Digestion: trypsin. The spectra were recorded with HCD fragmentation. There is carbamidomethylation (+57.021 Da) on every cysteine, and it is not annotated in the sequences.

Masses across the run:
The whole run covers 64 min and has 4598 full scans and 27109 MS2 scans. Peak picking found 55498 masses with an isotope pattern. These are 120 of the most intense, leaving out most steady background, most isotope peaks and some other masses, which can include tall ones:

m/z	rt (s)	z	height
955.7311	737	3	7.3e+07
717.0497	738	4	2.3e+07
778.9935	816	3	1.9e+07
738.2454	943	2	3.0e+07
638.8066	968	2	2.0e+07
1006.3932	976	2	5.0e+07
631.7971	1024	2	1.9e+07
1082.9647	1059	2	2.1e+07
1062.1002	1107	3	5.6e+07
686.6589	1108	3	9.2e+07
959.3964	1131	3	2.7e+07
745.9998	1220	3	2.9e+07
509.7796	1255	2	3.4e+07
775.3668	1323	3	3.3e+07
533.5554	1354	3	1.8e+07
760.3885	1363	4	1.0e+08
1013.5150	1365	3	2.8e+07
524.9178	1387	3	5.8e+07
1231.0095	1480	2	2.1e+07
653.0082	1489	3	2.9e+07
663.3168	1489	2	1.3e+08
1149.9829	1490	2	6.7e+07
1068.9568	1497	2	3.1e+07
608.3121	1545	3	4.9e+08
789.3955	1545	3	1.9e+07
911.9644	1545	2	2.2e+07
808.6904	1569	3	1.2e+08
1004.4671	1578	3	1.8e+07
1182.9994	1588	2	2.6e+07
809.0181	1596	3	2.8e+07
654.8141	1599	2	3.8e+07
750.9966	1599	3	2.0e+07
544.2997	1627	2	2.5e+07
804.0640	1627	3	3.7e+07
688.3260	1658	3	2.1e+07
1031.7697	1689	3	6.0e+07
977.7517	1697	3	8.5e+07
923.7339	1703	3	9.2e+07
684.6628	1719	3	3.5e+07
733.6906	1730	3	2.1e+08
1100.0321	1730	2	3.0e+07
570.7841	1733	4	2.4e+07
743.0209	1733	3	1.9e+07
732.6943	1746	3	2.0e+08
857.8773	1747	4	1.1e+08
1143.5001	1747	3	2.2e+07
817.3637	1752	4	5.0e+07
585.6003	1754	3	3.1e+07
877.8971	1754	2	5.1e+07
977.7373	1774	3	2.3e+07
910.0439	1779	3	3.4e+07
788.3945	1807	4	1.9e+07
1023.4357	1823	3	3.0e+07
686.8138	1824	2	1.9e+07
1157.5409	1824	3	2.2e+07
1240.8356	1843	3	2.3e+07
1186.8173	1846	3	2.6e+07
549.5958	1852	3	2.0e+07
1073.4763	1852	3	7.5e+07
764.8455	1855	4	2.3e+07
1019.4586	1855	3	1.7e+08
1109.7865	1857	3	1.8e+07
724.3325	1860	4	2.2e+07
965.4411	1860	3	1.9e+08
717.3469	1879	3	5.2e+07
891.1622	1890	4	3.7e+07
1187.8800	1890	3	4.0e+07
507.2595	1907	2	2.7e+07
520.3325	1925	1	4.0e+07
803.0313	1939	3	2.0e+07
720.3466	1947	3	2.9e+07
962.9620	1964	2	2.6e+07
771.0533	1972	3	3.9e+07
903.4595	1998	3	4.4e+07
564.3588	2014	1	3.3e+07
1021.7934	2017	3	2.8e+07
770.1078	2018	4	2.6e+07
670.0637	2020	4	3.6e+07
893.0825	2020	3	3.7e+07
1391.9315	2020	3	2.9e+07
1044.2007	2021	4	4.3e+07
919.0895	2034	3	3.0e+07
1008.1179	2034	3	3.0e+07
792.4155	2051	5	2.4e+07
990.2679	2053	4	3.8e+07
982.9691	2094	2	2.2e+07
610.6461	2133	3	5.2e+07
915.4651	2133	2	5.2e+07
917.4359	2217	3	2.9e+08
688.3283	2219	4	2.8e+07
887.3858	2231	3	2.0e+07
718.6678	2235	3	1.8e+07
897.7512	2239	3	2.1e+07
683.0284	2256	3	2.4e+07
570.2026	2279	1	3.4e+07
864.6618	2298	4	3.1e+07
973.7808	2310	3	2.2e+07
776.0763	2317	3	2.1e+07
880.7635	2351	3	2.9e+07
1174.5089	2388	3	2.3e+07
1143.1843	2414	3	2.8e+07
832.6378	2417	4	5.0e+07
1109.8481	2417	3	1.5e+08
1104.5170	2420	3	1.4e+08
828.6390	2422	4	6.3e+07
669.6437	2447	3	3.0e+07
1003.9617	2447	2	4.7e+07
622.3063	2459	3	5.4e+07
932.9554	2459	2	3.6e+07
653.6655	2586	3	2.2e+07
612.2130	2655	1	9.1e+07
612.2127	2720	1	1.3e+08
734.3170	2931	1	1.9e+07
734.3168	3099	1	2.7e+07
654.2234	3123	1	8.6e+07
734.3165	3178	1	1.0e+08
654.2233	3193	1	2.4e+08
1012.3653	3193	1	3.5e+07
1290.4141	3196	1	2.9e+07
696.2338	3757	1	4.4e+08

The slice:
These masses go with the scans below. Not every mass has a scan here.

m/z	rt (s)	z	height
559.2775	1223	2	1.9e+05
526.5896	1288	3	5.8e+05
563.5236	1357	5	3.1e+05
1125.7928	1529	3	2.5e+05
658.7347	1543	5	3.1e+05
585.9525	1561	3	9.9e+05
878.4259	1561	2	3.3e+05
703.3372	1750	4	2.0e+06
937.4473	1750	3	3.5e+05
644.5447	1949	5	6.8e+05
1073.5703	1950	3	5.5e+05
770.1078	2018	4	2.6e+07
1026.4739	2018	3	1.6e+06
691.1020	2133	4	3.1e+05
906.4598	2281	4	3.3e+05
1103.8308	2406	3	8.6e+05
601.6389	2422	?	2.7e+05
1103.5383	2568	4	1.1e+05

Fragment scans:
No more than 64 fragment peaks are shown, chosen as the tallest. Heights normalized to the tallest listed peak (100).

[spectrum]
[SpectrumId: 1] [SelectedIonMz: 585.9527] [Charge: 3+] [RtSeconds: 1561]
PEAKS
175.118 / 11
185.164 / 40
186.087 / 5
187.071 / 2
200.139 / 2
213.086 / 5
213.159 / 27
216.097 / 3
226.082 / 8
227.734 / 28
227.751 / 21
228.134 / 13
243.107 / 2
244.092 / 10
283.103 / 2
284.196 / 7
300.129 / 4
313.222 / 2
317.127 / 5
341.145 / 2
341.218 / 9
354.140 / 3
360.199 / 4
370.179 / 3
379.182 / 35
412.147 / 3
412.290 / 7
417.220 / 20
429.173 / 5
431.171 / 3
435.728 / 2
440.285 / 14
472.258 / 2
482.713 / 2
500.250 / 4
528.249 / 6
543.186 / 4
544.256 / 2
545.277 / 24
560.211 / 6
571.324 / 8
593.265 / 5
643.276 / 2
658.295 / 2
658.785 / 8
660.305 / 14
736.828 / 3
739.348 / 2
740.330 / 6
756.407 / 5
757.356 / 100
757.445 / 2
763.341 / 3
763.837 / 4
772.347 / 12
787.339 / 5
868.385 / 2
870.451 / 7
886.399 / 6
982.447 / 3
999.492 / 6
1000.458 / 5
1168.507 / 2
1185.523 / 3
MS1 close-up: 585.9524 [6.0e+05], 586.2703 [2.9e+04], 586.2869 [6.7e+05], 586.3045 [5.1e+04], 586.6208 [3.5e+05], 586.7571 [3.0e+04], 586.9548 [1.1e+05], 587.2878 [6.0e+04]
Annotation: 175.118 (y1), 360.199 (y3), 417.220 (y4), 545.277 (y5), 660.305 (y6), 757.356 (y7), 379.182 (y7++), 886.399 (y8), 1185.523 (y11), 593.265 (y11++), 658.785 (y12++), 736.828 (y14++), 772.347 (y15++), 213.159 (b2), 284.196 (b3), 341.218 (b4), 440.285 (b5), 571.324 (b6), 756.407 (b8), 870.451 (b9), 999.492 (b10), 528.249 (y5-NH3), 643.276 (y6-NH3), 739.348 (y7-H2O), 740.330 (y7-NH3), 370.179 (y7-H2O++), 868.385 (y8-H2O), 763.341 (y15-H2O++), 763.837 (y15-NH3++), 185.164 (a2), 313.222 (a4), 412.290 (a5), 186.087 (int GQ), 213.086 (int PD), 216.097 (int NE-CO), 226.082 (int NE-H2O), 228.134 (int VAG), 243.107 (int QN), 244.092 (int NE), 300.129 (int GQN), 317.127 (int MGQ), 341.145 (int NEP), 429.173 (int GQNE), 431.171 (int MGQN)
Possible identities:
- LVAGVMGQNEPDQGGQR	confident, 99%

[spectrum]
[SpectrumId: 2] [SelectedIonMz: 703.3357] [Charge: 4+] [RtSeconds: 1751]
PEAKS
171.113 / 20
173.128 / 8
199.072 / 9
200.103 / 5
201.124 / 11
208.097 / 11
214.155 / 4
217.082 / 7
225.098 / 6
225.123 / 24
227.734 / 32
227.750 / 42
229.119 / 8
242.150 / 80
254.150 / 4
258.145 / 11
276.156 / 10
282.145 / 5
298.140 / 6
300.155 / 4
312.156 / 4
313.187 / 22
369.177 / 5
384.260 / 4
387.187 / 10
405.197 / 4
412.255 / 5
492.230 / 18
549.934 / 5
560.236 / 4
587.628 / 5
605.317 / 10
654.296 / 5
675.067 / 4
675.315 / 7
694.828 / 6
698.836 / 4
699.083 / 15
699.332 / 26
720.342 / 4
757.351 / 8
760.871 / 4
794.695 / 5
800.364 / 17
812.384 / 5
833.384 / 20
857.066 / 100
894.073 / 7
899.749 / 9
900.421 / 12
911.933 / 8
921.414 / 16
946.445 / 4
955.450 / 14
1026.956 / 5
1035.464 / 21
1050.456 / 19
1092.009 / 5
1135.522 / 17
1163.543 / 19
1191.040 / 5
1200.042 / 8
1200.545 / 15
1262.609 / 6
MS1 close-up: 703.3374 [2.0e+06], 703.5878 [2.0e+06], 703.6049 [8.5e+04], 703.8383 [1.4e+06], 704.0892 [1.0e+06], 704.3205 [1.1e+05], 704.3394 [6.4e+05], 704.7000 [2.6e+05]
Annotation: 276.156 (y2), 405.197 (y3), 492.230 (y4), 605.317 (y5), 720.342 (y6), 921.414 (y8), 1050.456 (y9), 1163.543 (y10), 1262.609 (y11), 812.384 (y14++), 911.933 (y16++), 955.450 (y17++), 1035.464 (y18++), 1092.009 (y19++), 1135.522 (y20++), 757.351 (y20+++), 1200.042 (y21++), 800.364 (y21+++), 833.384 (y22+++), 857.066 (y23+++), 899.749 (y24+++), 675.067 (y24++++), 242.150 (b2), 313.187 (b3), 412.255 (b4), 549.934 (b15+++), 587.628 (b16+++), 258.145 (y2-H2O), 387.187 (y3-H2O), 946.445 (y17-H2O++), 1026.956 (y18-NH3++), 1191.040 (y21-H2O++), 225.123 (b2-NH3), 214.155 (a2), 384.260 (a4), 698.836 (parent-H2O++++), 699.083 (parent-NH3++++), 171.113 (int AV), 173.128 (int SL-CO), 199.072 (int ES-H2O), 200.103 (int QA), 201.124 (int SL), 217.082 (int ES), 225.098 (int HS), 229.119 (int VE), 282.145 (int AVE-H2O), 300.155 (int AVE), 675.315 (y24++++ isotope), 699.332 (parent-NH3++++ isotope), 1200.545 (y21++ isotope)
Possible identities:
- LQAVESLCSAQHSHVIESNDLSEEK	confident, 99%

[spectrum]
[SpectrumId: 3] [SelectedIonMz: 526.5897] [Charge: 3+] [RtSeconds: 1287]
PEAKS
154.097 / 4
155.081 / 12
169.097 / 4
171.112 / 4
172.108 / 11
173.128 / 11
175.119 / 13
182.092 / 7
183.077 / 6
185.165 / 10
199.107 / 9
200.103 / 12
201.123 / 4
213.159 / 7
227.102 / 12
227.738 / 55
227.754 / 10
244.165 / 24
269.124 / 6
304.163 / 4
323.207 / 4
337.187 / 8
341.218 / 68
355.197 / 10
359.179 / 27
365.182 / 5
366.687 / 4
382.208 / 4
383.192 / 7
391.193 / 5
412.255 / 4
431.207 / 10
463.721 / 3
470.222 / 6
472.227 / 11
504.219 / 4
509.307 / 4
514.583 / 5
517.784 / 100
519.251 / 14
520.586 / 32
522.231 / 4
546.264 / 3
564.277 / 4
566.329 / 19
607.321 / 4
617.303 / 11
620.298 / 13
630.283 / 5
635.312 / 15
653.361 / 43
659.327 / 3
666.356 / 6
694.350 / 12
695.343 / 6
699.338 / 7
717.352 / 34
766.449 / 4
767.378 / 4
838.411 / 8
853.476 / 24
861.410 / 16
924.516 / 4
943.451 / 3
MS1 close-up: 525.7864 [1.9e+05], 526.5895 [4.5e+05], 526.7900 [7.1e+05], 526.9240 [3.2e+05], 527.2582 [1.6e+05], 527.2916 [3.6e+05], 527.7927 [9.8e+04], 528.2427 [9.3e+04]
Annotation: 175.119 (y1), 391.193 (y3), 519.251 (y4), 620.298 (y5), 717.352 (y6), 359.179 (y6++), 943.451 (y8), 472.227 (y8++), 169.097 (b2), 522.231 (b5), 635.312 (b6), 366.687 (b7++), 861.410 (b8), 431.207 (b8++), 699.338 (y6-H2O), 504.219 (b5-H2O), 617.303 (b6-H2O), 607.321 (a6), 520.586 (parent-H2O+++), 564.277 (int PEHSI)
Possible identities:
- APEHSIPEPTQTDR	confident, 99%
Likely also present: QASISGPAPPK [z=2] - 200.103 (b2), 244.165 (y2), 341.218 (y3), 412.255 (y4), 509.307 (y5), 566.329 (y6), 653.361 (y7), 766.449 (y8), 853.476 (y9), 924.516 (y10)

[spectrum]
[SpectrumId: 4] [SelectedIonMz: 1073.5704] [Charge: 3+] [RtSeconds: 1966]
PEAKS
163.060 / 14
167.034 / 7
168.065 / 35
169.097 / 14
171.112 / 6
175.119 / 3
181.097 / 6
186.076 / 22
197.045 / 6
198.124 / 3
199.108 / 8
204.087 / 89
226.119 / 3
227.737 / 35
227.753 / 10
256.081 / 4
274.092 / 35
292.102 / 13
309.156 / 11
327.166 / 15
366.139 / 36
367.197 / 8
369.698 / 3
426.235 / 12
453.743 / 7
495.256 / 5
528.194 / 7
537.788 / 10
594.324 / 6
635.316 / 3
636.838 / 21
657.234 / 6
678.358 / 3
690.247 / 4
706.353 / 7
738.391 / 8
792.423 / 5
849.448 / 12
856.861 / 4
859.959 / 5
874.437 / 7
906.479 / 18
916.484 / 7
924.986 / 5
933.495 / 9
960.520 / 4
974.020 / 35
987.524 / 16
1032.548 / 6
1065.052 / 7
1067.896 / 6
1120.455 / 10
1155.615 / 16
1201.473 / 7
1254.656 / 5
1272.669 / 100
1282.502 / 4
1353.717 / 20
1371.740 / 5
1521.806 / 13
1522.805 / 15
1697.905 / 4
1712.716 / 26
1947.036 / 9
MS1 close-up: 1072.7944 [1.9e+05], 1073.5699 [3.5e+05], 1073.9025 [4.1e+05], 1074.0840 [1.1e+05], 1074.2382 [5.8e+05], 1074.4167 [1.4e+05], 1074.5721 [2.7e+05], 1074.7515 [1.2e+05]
Annotation: 175.119 (y1), 738.391 (y8), 369.698 (y8++), 906.479 (y10), 453.743 (y10++), 537.788 (y12++), 1272.669 (y14), 636.838 (y14++), 1371.740 (y15), 1697.905 (y18), 849.448 (y18++), 933.495 (y20++), 1032.548 (y22++), 169.097 (b2), 916.484 (b10), 987.524 (b11), 1155.615 (b13), 1353.717 (b15), 1521.806 (b17), 1947.036 (b21), 1254.656 (y14-H2O), 924.986 (y20-NH3++), 1067.896 (parent-NH3+++), 226.119 (int GPA), 309.156 (int GPGP), 327.166 (int PTQ), 367.197 (int PAPT), 426.235 (int PTQV), 495.256 (int PAPTQ), 594.324 (int PAPTQV), 1522.805 (b17 isotope)
Possible identities:
- APLPPSGPAQAPAPTPAPTQVPTPAPAPASGPGPR	fairly confident, 90%

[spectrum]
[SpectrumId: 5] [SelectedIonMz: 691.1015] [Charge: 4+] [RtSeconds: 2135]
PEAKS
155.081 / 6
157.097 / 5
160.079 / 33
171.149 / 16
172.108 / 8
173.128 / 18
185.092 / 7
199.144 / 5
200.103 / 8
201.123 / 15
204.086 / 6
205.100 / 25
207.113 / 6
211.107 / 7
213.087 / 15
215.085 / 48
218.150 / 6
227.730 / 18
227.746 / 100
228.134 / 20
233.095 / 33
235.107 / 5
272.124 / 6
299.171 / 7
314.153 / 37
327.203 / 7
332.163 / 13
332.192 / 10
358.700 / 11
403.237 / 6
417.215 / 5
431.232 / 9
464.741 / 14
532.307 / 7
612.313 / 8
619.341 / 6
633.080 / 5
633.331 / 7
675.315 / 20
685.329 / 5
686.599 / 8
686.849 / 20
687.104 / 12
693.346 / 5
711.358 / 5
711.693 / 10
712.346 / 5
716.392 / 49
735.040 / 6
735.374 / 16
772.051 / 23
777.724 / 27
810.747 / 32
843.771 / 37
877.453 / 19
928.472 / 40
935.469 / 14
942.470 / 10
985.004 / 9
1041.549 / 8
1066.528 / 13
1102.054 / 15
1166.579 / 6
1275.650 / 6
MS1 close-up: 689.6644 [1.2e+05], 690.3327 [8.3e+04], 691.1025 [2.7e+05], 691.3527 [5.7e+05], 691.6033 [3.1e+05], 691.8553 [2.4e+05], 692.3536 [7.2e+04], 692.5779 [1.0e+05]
Annotation: 218.150 (y2), 332.192 (y3), 532.307 (y5), 619.341 (y6), 716.392 (y7), 358.700 (y7++), 928.472 (y9), 464.741 (y9++), 1041.549 (y10), 935.469 (y17++), 985.004 (y18++), 1066.528 (y19++), 711.358 (y19+++), 1102.054 (y20++), 735.040 (y20+++), 777.724 (y21+++), 843.771 (y23+++), 633.080 (y23++++), 877.453 (y24+++), 233.095 (b2), 332.163 (b3), 431.232 (b4), 201.123 (y2-NH3), 215.085 (b2-H2O), 314.153 (b3-H2O), 612.313 (b6-H2O), 205.100 (a2), 403.237 (a4), 686.599 (parent-H2O++++), 686.849 (parent-NH3++++), 157.097 (int VG), 171.149 (int VV-CO), 172.108 (int QA-CO), 185.092 (int PS), 199.144 (int VV), 200.103 (int QA), 207.113 (int AY-CO), 213.087 (int PD), 228.134 (int VQ), 235.107 (int AY), 272.124 (int VGD), 299.171 (int VQA), 327.203 (int VVQ), 633.331 (y23++++ isotope), 687.104 (parent-NH3++++ isotope), 711.693 (y19+++ isotope), 735.374 (y20+++ isotope)
Possible identities:
- MTVVQAYVGDVHYKEIPDPSSINAK	confident, 99%

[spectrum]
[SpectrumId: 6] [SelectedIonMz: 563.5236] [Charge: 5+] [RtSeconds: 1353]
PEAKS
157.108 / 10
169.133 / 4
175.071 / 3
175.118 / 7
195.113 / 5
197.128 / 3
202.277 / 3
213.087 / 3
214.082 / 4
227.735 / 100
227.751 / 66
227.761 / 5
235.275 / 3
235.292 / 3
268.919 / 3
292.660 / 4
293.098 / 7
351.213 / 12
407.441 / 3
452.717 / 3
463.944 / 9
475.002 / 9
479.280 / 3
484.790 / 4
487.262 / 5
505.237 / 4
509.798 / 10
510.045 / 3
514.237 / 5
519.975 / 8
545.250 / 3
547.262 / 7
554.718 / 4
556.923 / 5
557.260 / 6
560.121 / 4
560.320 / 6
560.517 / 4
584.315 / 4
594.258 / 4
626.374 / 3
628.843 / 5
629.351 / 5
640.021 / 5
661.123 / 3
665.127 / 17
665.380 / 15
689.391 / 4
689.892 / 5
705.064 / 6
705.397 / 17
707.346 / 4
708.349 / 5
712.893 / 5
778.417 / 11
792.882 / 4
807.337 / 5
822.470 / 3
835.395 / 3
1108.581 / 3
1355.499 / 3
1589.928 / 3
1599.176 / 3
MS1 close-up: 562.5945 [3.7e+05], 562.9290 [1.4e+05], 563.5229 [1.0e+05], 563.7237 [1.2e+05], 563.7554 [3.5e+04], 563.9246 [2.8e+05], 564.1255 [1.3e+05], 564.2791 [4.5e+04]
Annotation: 175.118 (y1), 487.262 (y5), 584.315 (y6), 292.660 (y6++), 778.417 (y8), 628.843 (y12++), 712.893 (y14++), 705.064 (y21+++), 351.213 (b3), 484.790 (b9++), 463.944 (b13+++), 519.975 (b15+++), 157.108 (y1-H2O), 560.121 (parent-NH3^5), 560.320 (parent-NH3^5 isotope), 560.517 (parent-NH3^5 2nd isotope), 629.351 (y12++ isotope)
Possible identities:
- RPPPPRPVAPPARPAPPQRPPPPSGAR	fairly confident, 90%

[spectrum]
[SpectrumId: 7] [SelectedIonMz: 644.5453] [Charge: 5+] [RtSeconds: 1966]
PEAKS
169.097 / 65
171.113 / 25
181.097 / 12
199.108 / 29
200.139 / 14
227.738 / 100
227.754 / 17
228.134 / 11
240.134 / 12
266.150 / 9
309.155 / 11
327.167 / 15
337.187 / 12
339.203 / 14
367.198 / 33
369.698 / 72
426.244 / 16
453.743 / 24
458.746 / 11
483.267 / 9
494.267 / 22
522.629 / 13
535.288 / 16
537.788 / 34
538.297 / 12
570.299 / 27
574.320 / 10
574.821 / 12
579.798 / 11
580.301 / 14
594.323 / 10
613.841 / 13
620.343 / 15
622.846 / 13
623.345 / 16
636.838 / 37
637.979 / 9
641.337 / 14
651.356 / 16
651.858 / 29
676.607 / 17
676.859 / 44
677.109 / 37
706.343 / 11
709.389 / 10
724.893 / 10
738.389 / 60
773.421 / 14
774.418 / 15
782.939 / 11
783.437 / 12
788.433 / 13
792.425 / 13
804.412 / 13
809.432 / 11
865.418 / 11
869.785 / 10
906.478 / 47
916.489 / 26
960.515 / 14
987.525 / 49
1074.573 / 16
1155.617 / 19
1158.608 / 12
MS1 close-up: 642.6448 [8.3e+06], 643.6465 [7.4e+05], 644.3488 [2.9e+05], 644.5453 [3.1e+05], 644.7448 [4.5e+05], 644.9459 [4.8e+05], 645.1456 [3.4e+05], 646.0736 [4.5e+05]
The same neutral mass as scan 4, at another charge and at about the same time. Shared peaks include scan 4's b11, b13, y8, y8++, y10, y10++, y12++ and y14++.
Annotation: 426.244 (y4), 483.267 (y5), 570.299 (y6), 641.337 (y7), 738.389 (y8), 369.698 (y8++), 809.432 (y9), 906.478 (y10), 453.743 (y10++), 1074.573 (y12), 537.788 (y12++), 636.838 (y14++), 169.097 (b2), 620.343 (b7), 788.433 (b9), 916.489 (b10), 987.525 (b11), 1155.617 (b13), 579.798 (y13-NH3++), 171.113 (int PT-CO), 181.097 (int PT-H2O), 199.108 (int PT), 200.139 (int QV-CO), 228.134 (int QV), 240.134 (int APA), 266.150 (int PAP), 309.155 (int GPGP), 327.167 (int PTQ), 337.187 (int APAP), 367.198 (int PAPT), 535.288 (int PAPTPA), 594.323 (int PAPTQV), 580.301 (y13-NH3++ isotope)
Possible identities:
- APLPPSGPAQAPAPTPAPTQVPTPAPAPASGPGPR	fairly confident, 90%

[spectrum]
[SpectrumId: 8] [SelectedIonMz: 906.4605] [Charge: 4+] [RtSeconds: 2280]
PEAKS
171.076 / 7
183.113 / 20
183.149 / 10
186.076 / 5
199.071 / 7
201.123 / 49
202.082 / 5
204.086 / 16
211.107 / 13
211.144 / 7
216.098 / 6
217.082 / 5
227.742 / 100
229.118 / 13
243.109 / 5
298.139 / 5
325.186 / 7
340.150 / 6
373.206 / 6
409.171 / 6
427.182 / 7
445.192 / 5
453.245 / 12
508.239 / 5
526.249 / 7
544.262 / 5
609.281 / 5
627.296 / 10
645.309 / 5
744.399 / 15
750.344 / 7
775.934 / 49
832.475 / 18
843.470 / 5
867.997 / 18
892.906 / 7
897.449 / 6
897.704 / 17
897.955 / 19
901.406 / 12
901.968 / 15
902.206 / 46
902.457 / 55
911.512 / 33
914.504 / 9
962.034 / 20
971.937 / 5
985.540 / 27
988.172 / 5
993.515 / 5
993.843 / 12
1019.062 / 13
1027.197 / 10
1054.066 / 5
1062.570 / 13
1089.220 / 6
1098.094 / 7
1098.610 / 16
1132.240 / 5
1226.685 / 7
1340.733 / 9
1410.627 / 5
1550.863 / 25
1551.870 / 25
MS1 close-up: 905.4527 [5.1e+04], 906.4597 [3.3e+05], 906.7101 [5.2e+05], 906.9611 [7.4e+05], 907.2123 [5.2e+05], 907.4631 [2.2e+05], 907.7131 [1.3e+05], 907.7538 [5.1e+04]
Annotation: 373.206 (y3), 744.399 (y6), 843.470 (y7), 914.504 (y8), 985.540 (y9), 1226.685 (y11), 1340.733 (y12), 1550.863 (y14), 775.934 (y14++), 832.475 (y15++), 867.997 (y16++), 911.512 (y17++), 962.034 (y18++), 1019.062 (y19++), 1062.570 (y20++), 1098.094 (y21++), 993.515 (y27+++), 1027.197 (y28+++), 1089.220 (y30+++), 1132.240 (y31+++), 229.118 (b2), 445.192 (b4), 544.262 (b5), 645.309 (b6), 750.344 (b13++), 901.406 (b16++), 1054.066 (y20-NH3++), 211.107 (b2-H2O), 340.150 (b3-H2O), 427.182 (b4-H2O), 526.249 (b5-H2O), 627.296 (b6-H2O), 1410.627 (b12-H2O), 971.937 (b18-NH3++), 201.123 (a2), 902.206 (parent-NH3++++), 183.149 (int LP-CO), 199.071 (int ES-H2O), 202.082 (int SN), 211.144 (int LP), 216.098 (int NT), 217.082 (int ES), 243.109 (int NQ), 325.186 (int PIN), 453.245 (int PINQ), 902.457 (parent-NH3++++ isotope), 993.843 (y27+++ isotope), 1551.870 (y14 isotope)
Possible identities:
- EVESVTPEHCIFASNTSALPINQIAAVSQRPEK	confident, 99%

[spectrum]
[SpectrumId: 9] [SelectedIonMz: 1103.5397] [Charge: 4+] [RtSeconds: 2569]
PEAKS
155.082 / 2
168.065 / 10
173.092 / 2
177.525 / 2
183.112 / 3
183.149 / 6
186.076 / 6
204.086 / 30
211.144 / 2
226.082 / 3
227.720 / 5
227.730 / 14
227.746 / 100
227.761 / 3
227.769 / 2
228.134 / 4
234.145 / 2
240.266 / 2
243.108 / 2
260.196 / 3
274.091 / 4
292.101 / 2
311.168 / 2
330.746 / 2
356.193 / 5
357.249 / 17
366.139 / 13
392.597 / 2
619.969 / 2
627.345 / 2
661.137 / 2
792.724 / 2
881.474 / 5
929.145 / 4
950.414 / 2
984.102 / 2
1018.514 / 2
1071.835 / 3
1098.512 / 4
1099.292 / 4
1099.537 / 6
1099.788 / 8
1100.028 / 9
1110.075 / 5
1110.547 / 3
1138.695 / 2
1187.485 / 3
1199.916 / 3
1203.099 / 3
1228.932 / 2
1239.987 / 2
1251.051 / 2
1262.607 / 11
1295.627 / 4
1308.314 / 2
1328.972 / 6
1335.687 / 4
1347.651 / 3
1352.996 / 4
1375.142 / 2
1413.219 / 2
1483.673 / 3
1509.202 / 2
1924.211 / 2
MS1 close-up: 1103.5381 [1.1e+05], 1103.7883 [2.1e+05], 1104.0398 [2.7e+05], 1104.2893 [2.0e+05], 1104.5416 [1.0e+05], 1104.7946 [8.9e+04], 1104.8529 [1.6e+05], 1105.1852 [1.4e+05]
Annotation: 260.196 (y2), 357.249 (y3), 1138.695 (y10), 1375.142 (y24++), 1328.972 (y35+++), 228.134 (b2), 356.193 (b3), 627.345 (b6), 1335.687 (b13-NH3)
Possible identities:
- LNQATVTSNRPGLFYGQCSEICGSNHSFM[Oxidation]PIVLEMVPLK	tentative, 55%

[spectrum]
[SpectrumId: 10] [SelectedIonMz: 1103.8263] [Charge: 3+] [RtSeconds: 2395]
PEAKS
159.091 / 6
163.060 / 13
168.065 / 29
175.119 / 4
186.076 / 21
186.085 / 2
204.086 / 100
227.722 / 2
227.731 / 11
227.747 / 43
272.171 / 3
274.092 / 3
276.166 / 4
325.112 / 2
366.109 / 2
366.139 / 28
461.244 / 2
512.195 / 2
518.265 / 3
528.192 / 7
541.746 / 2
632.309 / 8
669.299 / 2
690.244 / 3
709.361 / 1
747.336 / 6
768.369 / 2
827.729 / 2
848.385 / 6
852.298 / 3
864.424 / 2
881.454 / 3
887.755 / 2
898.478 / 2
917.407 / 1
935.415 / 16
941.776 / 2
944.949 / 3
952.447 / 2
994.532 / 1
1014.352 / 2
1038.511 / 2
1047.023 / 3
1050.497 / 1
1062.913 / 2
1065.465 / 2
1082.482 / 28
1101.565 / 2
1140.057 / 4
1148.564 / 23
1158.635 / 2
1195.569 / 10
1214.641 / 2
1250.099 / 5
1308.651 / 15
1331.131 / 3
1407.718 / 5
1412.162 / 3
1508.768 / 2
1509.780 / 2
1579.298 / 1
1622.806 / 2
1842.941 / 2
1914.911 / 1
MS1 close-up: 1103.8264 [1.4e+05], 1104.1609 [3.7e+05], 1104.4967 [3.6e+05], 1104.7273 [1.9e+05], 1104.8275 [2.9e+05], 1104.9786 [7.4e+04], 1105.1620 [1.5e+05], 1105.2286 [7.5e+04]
Annotation: 175.119 (y1), 276.166 (y2), 461.244 (y4), 518.265 (y5), 632.309 (y6), 747.336 (y7), 848.385 (y8), 935.415 (y9), 1082.482 (y10), 541.746 (y10++), 1195.569 (y11), 1308.651 (y12), 1407.718 (y13), 1508.768 (y14), 1622.806 (y15), 898.478 (b8), 1158.635 (b10), 917.407 (y9-H2O), 1065.465 (y10-NH3), 669.299 (b6-NH3), 768.369 (b7-NH3), 881.454 (b8-NH3), 994.532 (b9-NH3), 168.065 (oxonium HexNAc-2H2O), 186.076 (oxonium HexNAc-H2O), 204.086 (oxonium HexNAc), 366.139 (oxonium HexHexNAc), 528.192 (oxonium Hex2HexNAc), 887.755 (Y3+++), 941.776 (Y4+++), 1047.023 (Y0++), 1148.564 (Y1++), 1250.099 (Y2++), 1331.131 (Y3++), 1412.162 (Y4++), 186.085 (int GQ), 159.091 (imm W), 1509.780 (y14 isotope)
Possible identities:
- GLWNNTVLIFSTDNGGQTR, glycosylated (about 1216 Da of glycan, composition uncertain)	fairly confident, 90%

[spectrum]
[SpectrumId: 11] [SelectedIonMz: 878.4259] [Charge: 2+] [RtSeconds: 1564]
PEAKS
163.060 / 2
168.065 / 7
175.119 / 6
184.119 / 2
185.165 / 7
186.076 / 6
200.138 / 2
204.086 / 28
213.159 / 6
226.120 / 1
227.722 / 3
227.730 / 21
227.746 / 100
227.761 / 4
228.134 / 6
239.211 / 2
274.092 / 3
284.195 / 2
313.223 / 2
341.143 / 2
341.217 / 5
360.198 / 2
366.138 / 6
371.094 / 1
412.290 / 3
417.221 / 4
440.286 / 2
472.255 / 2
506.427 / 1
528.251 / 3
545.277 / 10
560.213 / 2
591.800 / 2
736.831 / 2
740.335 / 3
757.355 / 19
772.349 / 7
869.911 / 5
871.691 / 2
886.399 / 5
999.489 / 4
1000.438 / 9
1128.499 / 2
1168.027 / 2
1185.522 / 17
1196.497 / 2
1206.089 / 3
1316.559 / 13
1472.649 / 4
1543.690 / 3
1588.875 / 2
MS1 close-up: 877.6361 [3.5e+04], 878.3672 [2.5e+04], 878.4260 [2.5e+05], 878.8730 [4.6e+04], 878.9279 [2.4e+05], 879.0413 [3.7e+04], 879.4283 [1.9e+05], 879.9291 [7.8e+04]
The same neutral mass as scan 1, in a different charge state and at about the same time. Recurring here: scan 1's y3, y4, y5, y7, y8, y11, y14++ and y15++.
Annotation: 175.119 (y1), 360.198 (y3), 417.221 (y4), 545.277 (y5), 757.355 (y7), 886.399 (y8), 1000.438 (y9), 1128.499 (y10), 1185.522 (y11), 1316.559 (y12), 1472.649 (y14), 736.831 (y14++), 1543.690 (y15), 772.349 (y15++), 213.159 (b2), 284.195 (b3), 341.217 (b4), 440.286 (b5), 999.489 (b10), 528.251 (y5-NH3), 740.335 (y7-NH3), 185.165 (a2), 313.223 (a4), 412.290 (a5), 869.911 (parent-NH3++), 228.134 (int VAG), 341.143 (int NEP)
Possible identities:
- LVAGVMGQNEPDQGGQR	confident, 99%

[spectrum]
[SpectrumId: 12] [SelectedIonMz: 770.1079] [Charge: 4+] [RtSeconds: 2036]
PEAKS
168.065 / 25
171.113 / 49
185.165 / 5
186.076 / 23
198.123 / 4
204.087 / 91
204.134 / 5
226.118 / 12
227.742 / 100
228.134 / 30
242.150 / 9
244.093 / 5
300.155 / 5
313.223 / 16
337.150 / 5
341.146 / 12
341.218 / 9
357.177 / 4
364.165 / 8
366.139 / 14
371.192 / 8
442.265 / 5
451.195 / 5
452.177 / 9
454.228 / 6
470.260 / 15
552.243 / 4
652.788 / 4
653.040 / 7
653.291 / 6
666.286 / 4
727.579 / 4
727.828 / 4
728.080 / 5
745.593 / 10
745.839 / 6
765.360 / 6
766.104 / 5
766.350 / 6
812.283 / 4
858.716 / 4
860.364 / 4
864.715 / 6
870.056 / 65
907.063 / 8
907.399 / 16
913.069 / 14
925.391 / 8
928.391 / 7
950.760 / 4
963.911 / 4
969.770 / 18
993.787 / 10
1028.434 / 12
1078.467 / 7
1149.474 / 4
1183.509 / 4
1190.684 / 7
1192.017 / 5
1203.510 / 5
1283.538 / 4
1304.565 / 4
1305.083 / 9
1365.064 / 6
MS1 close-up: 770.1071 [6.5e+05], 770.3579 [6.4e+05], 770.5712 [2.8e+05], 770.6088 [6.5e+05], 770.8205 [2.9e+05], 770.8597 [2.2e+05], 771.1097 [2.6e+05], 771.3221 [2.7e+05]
Annotation: 204.134 (y2), 364.165 (y3), 451.195 (y4), 552.243 (y5), 666.286 (y6), 765.360 (y7), 925.391 (y8), 1149.474 (y10), 928.391 (y16++), 963.911 (y17++), 1028.434 (y18++), 1192.017 (y21++), 870.056 (y23+++), 913.069 (y24+++), 950.760 (y25+++), 969.770 (y26+++), 727.579 (y26++++), 171.113 (b2), 228.134 (b3), 341.218 (b4), 470.260 (b5), 1183.509 (y21-NH3++), 313.223 (a4), 442.265 (a5), 242.150 (int AGL), 300.155 (int GLE), 341.146 (int PQD), 357.177 (int QDL), 371.192 (int AGLE), 454.228 (int PQDL), 727.828 (y26++++ isotope), 728.080 (y26++++ 2nd isotope)
Possible identities:
- VAGLEPQDLVEAHGTFYTSHCVNTSCGK	confident, 99%

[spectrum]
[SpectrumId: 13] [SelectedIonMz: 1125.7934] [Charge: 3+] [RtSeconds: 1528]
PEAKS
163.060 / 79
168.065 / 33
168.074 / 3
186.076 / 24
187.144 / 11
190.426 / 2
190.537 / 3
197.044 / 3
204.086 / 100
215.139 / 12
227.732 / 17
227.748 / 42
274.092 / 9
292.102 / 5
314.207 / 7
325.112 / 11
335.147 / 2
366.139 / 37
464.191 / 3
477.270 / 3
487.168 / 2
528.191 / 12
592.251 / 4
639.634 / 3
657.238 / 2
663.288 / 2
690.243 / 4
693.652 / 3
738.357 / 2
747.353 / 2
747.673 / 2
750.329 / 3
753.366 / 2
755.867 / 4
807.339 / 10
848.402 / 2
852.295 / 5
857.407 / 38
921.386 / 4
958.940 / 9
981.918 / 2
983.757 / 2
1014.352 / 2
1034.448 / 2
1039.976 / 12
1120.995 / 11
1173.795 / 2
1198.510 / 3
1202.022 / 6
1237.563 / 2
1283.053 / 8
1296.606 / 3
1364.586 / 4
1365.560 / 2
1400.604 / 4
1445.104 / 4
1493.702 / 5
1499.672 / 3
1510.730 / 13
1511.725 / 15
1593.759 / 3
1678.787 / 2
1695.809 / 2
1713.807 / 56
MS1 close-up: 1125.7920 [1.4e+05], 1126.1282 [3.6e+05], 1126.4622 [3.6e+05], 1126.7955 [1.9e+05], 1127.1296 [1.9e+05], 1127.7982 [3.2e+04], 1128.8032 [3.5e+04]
Annotation: 335.147 (y2), 464.191 (y3), 592.251 (y4), 663.288 (y5), 807.339 (y7), 921.386 (y8), 1296.606 (y11), 215.139 (b2), 314.207 (b3), 477.270 (b4), 187.144 (a2), 168.065 (oxonium HexNAc-2H2O), 186.076 (oxonium HexNAc-H2O), 204.086 (oxonium HexNAc), 366.139 (oxonium HexHexNAc), 528.191 (oxonium Hex2HexNAc), 639.634 (Y2+++), 693.652 (Y3+++), 747.673 (Y4+++), 755.867 (Y0++), 857.407 (Y1++), 958.940 (Y2++), 1039.976 (Y3++), 1120.995 (Y4++), 1202.022 (Y5++), 1510.730 (Y0), 1713.807 (Y1), 1511.725 (Y0 isotope)
Possible identities:
- TIVYLNGSAQECR with an N-glycan of about 1865 Da, composition not settled	fairly confident, 90%

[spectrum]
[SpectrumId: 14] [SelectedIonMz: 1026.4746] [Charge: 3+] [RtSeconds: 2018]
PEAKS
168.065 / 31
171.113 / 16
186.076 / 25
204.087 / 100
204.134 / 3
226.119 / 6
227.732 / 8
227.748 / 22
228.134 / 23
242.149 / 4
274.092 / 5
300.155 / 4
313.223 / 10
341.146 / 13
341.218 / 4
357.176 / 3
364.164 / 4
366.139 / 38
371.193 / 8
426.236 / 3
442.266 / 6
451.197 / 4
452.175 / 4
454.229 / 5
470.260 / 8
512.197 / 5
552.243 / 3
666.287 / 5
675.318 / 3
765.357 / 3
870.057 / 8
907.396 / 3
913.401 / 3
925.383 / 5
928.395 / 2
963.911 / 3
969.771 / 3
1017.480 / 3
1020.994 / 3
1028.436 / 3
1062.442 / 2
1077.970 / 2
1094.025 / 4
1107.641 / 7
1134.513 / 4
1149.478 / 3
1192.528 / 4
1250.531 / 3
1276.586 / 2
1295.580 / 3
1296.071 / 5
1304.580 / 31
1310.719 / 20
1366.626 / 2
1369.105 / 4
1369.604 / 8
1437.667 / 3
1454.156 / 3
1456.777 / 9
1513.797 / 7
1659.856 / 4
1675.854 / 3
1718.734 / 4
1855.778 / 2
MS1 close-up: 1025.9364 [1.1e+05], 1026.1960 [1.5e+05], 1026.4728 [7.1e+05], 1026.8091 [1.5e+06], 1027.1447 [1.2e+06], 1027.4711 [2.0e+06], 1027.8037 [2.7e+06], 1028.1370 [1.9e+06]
Same neutral mass as scan 12, at another charge and at about the same time. The peaks in common include that scan's y6, y7, y8, y10, y16++, y17++, y18++ and y26+++.
Annotation: 204.134 (y2), 364.164 (y3), 451.197 (y4), 552.243 (y5), 666.287 (y6), 765.357 (y7), 925.383 (y8), 1062.442 (y9), 1149.478 (y10), 1250.531 (y11), 1718.734 (y15), 1855.778 (y16), 928.395 (y16++), 963.911 (y17++), 1028.436 (y18++), 1077.970 (y19++), 1134.513 (y20++), 1304.580 (y23++), 1369.105 (y24++), 1454.156 (y26++), 969.771 (y26+++), 171.113 (b2), 228.134 (b3), 341.218 (b4), 470.260 (b5), 1295.580 (y23-H2O++), 1296.071 (y23-NH3++), 313.223 (a4), 442.266 (a5), 242.149 (int AGL), 300.155 (int GLE), 341.146 (int PQD), 357.176 (int QDL), 371.193 (int AGLE), 454.229 (int PQDL), 1369.604 (y24++ isotope)
Possible identities:
- VAGLEPQDLVEAHGTFYTSHCVNTSCGK	confident, 99%

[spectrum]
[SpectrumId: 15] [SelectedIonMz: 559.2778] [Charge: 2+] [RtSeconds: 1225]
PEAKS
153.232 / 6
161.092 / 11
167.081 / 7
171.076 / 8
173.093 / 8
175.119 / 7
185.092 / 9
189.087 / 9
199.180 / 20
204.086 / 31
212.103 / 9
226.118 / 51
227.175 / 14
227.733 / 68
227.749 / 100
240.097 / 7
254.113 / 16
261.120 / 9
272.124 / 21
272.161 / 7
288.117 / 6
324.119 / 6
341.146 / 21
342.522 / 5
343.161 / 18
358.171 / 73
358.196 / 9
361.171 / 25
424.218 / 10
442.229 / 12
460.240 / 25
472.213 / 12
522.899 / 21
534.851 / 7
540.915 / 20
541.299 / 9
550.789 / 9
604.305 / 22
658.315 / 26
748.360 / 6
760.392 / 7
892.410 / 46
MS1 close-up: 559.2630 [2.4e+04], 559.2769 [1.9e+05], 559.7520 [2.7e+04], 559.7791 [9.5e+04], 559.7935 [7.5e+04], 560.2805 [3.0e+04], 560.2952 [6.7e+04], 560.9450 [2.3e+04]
Annotation: 261.120 (y2), 358.171 (y3), 472.213 (y4), 658.315 (y6), 189.087 (b2), 361.171 (b4), 460.240 (b5), 760.392 (b8), 341.146 (y3-NH3), 171.076 (b2-H2O), 272.124 (b3-H2O), 343.161 (b4-H2O), 442.229 (b5-H2O), 541.299 (b6-H2O), 161.092 (a2), 272.161 (int TAV)
Possible identities:
- STTAVVSNPQN	confident, 99%

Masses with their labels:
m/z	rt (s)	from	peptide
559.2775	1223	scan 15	STTAVVSNPQN
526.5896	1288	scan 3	APEHSIPEPTQTDR
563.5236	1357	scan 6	RPPPPRPVAPPARPAPPQRPPPPSGAR
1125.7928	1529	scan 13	TIVYLNGSAQECR, glycosylated (about 1865 Da of glycan, composition uncertain)
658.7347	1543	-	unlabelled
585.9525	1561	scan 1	LVAGVMGQNEPDQGGQR
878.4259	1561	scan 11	LVAGVMGQNEPDQGGQR
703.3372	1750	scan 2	LQAVESLCSAQHSHVIESNDLSEEK
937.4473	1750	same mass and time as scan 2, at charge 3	LQAVESLCSAQHSHVIESNDLSEEK
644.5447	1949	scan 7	APLPPSGPAQAPAPTPAPTQVPTPAPAPASGPGPR
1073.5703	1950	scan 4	APLPPSGPAQAPAPTPAPTQVPTPAPAPASGPGPR
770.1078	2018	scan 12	VAGLEPQDLVEAHGTFYTSHCVNTSCGK
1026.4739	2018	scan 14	VAGLEPQDLVEAHGTFYTSHCVNTSCGK
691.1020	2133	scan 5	MTVVQAYVGDVHYKEIPDPSSINAK
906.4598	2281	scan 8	EVESVTPEHCIFASNTSALPINQIAAVSQRPEK
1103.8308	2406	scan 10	GLWNNTVLIFSTDNGGQTR, glycosylated (about 1216 Da of glycan, composition uncertain)
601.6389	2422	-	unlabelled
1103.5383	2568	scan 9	LNQATVTSNRPGLFYGQCSEICGSNHSFM[Oxidation]PIVLEMVPLK (uncertain)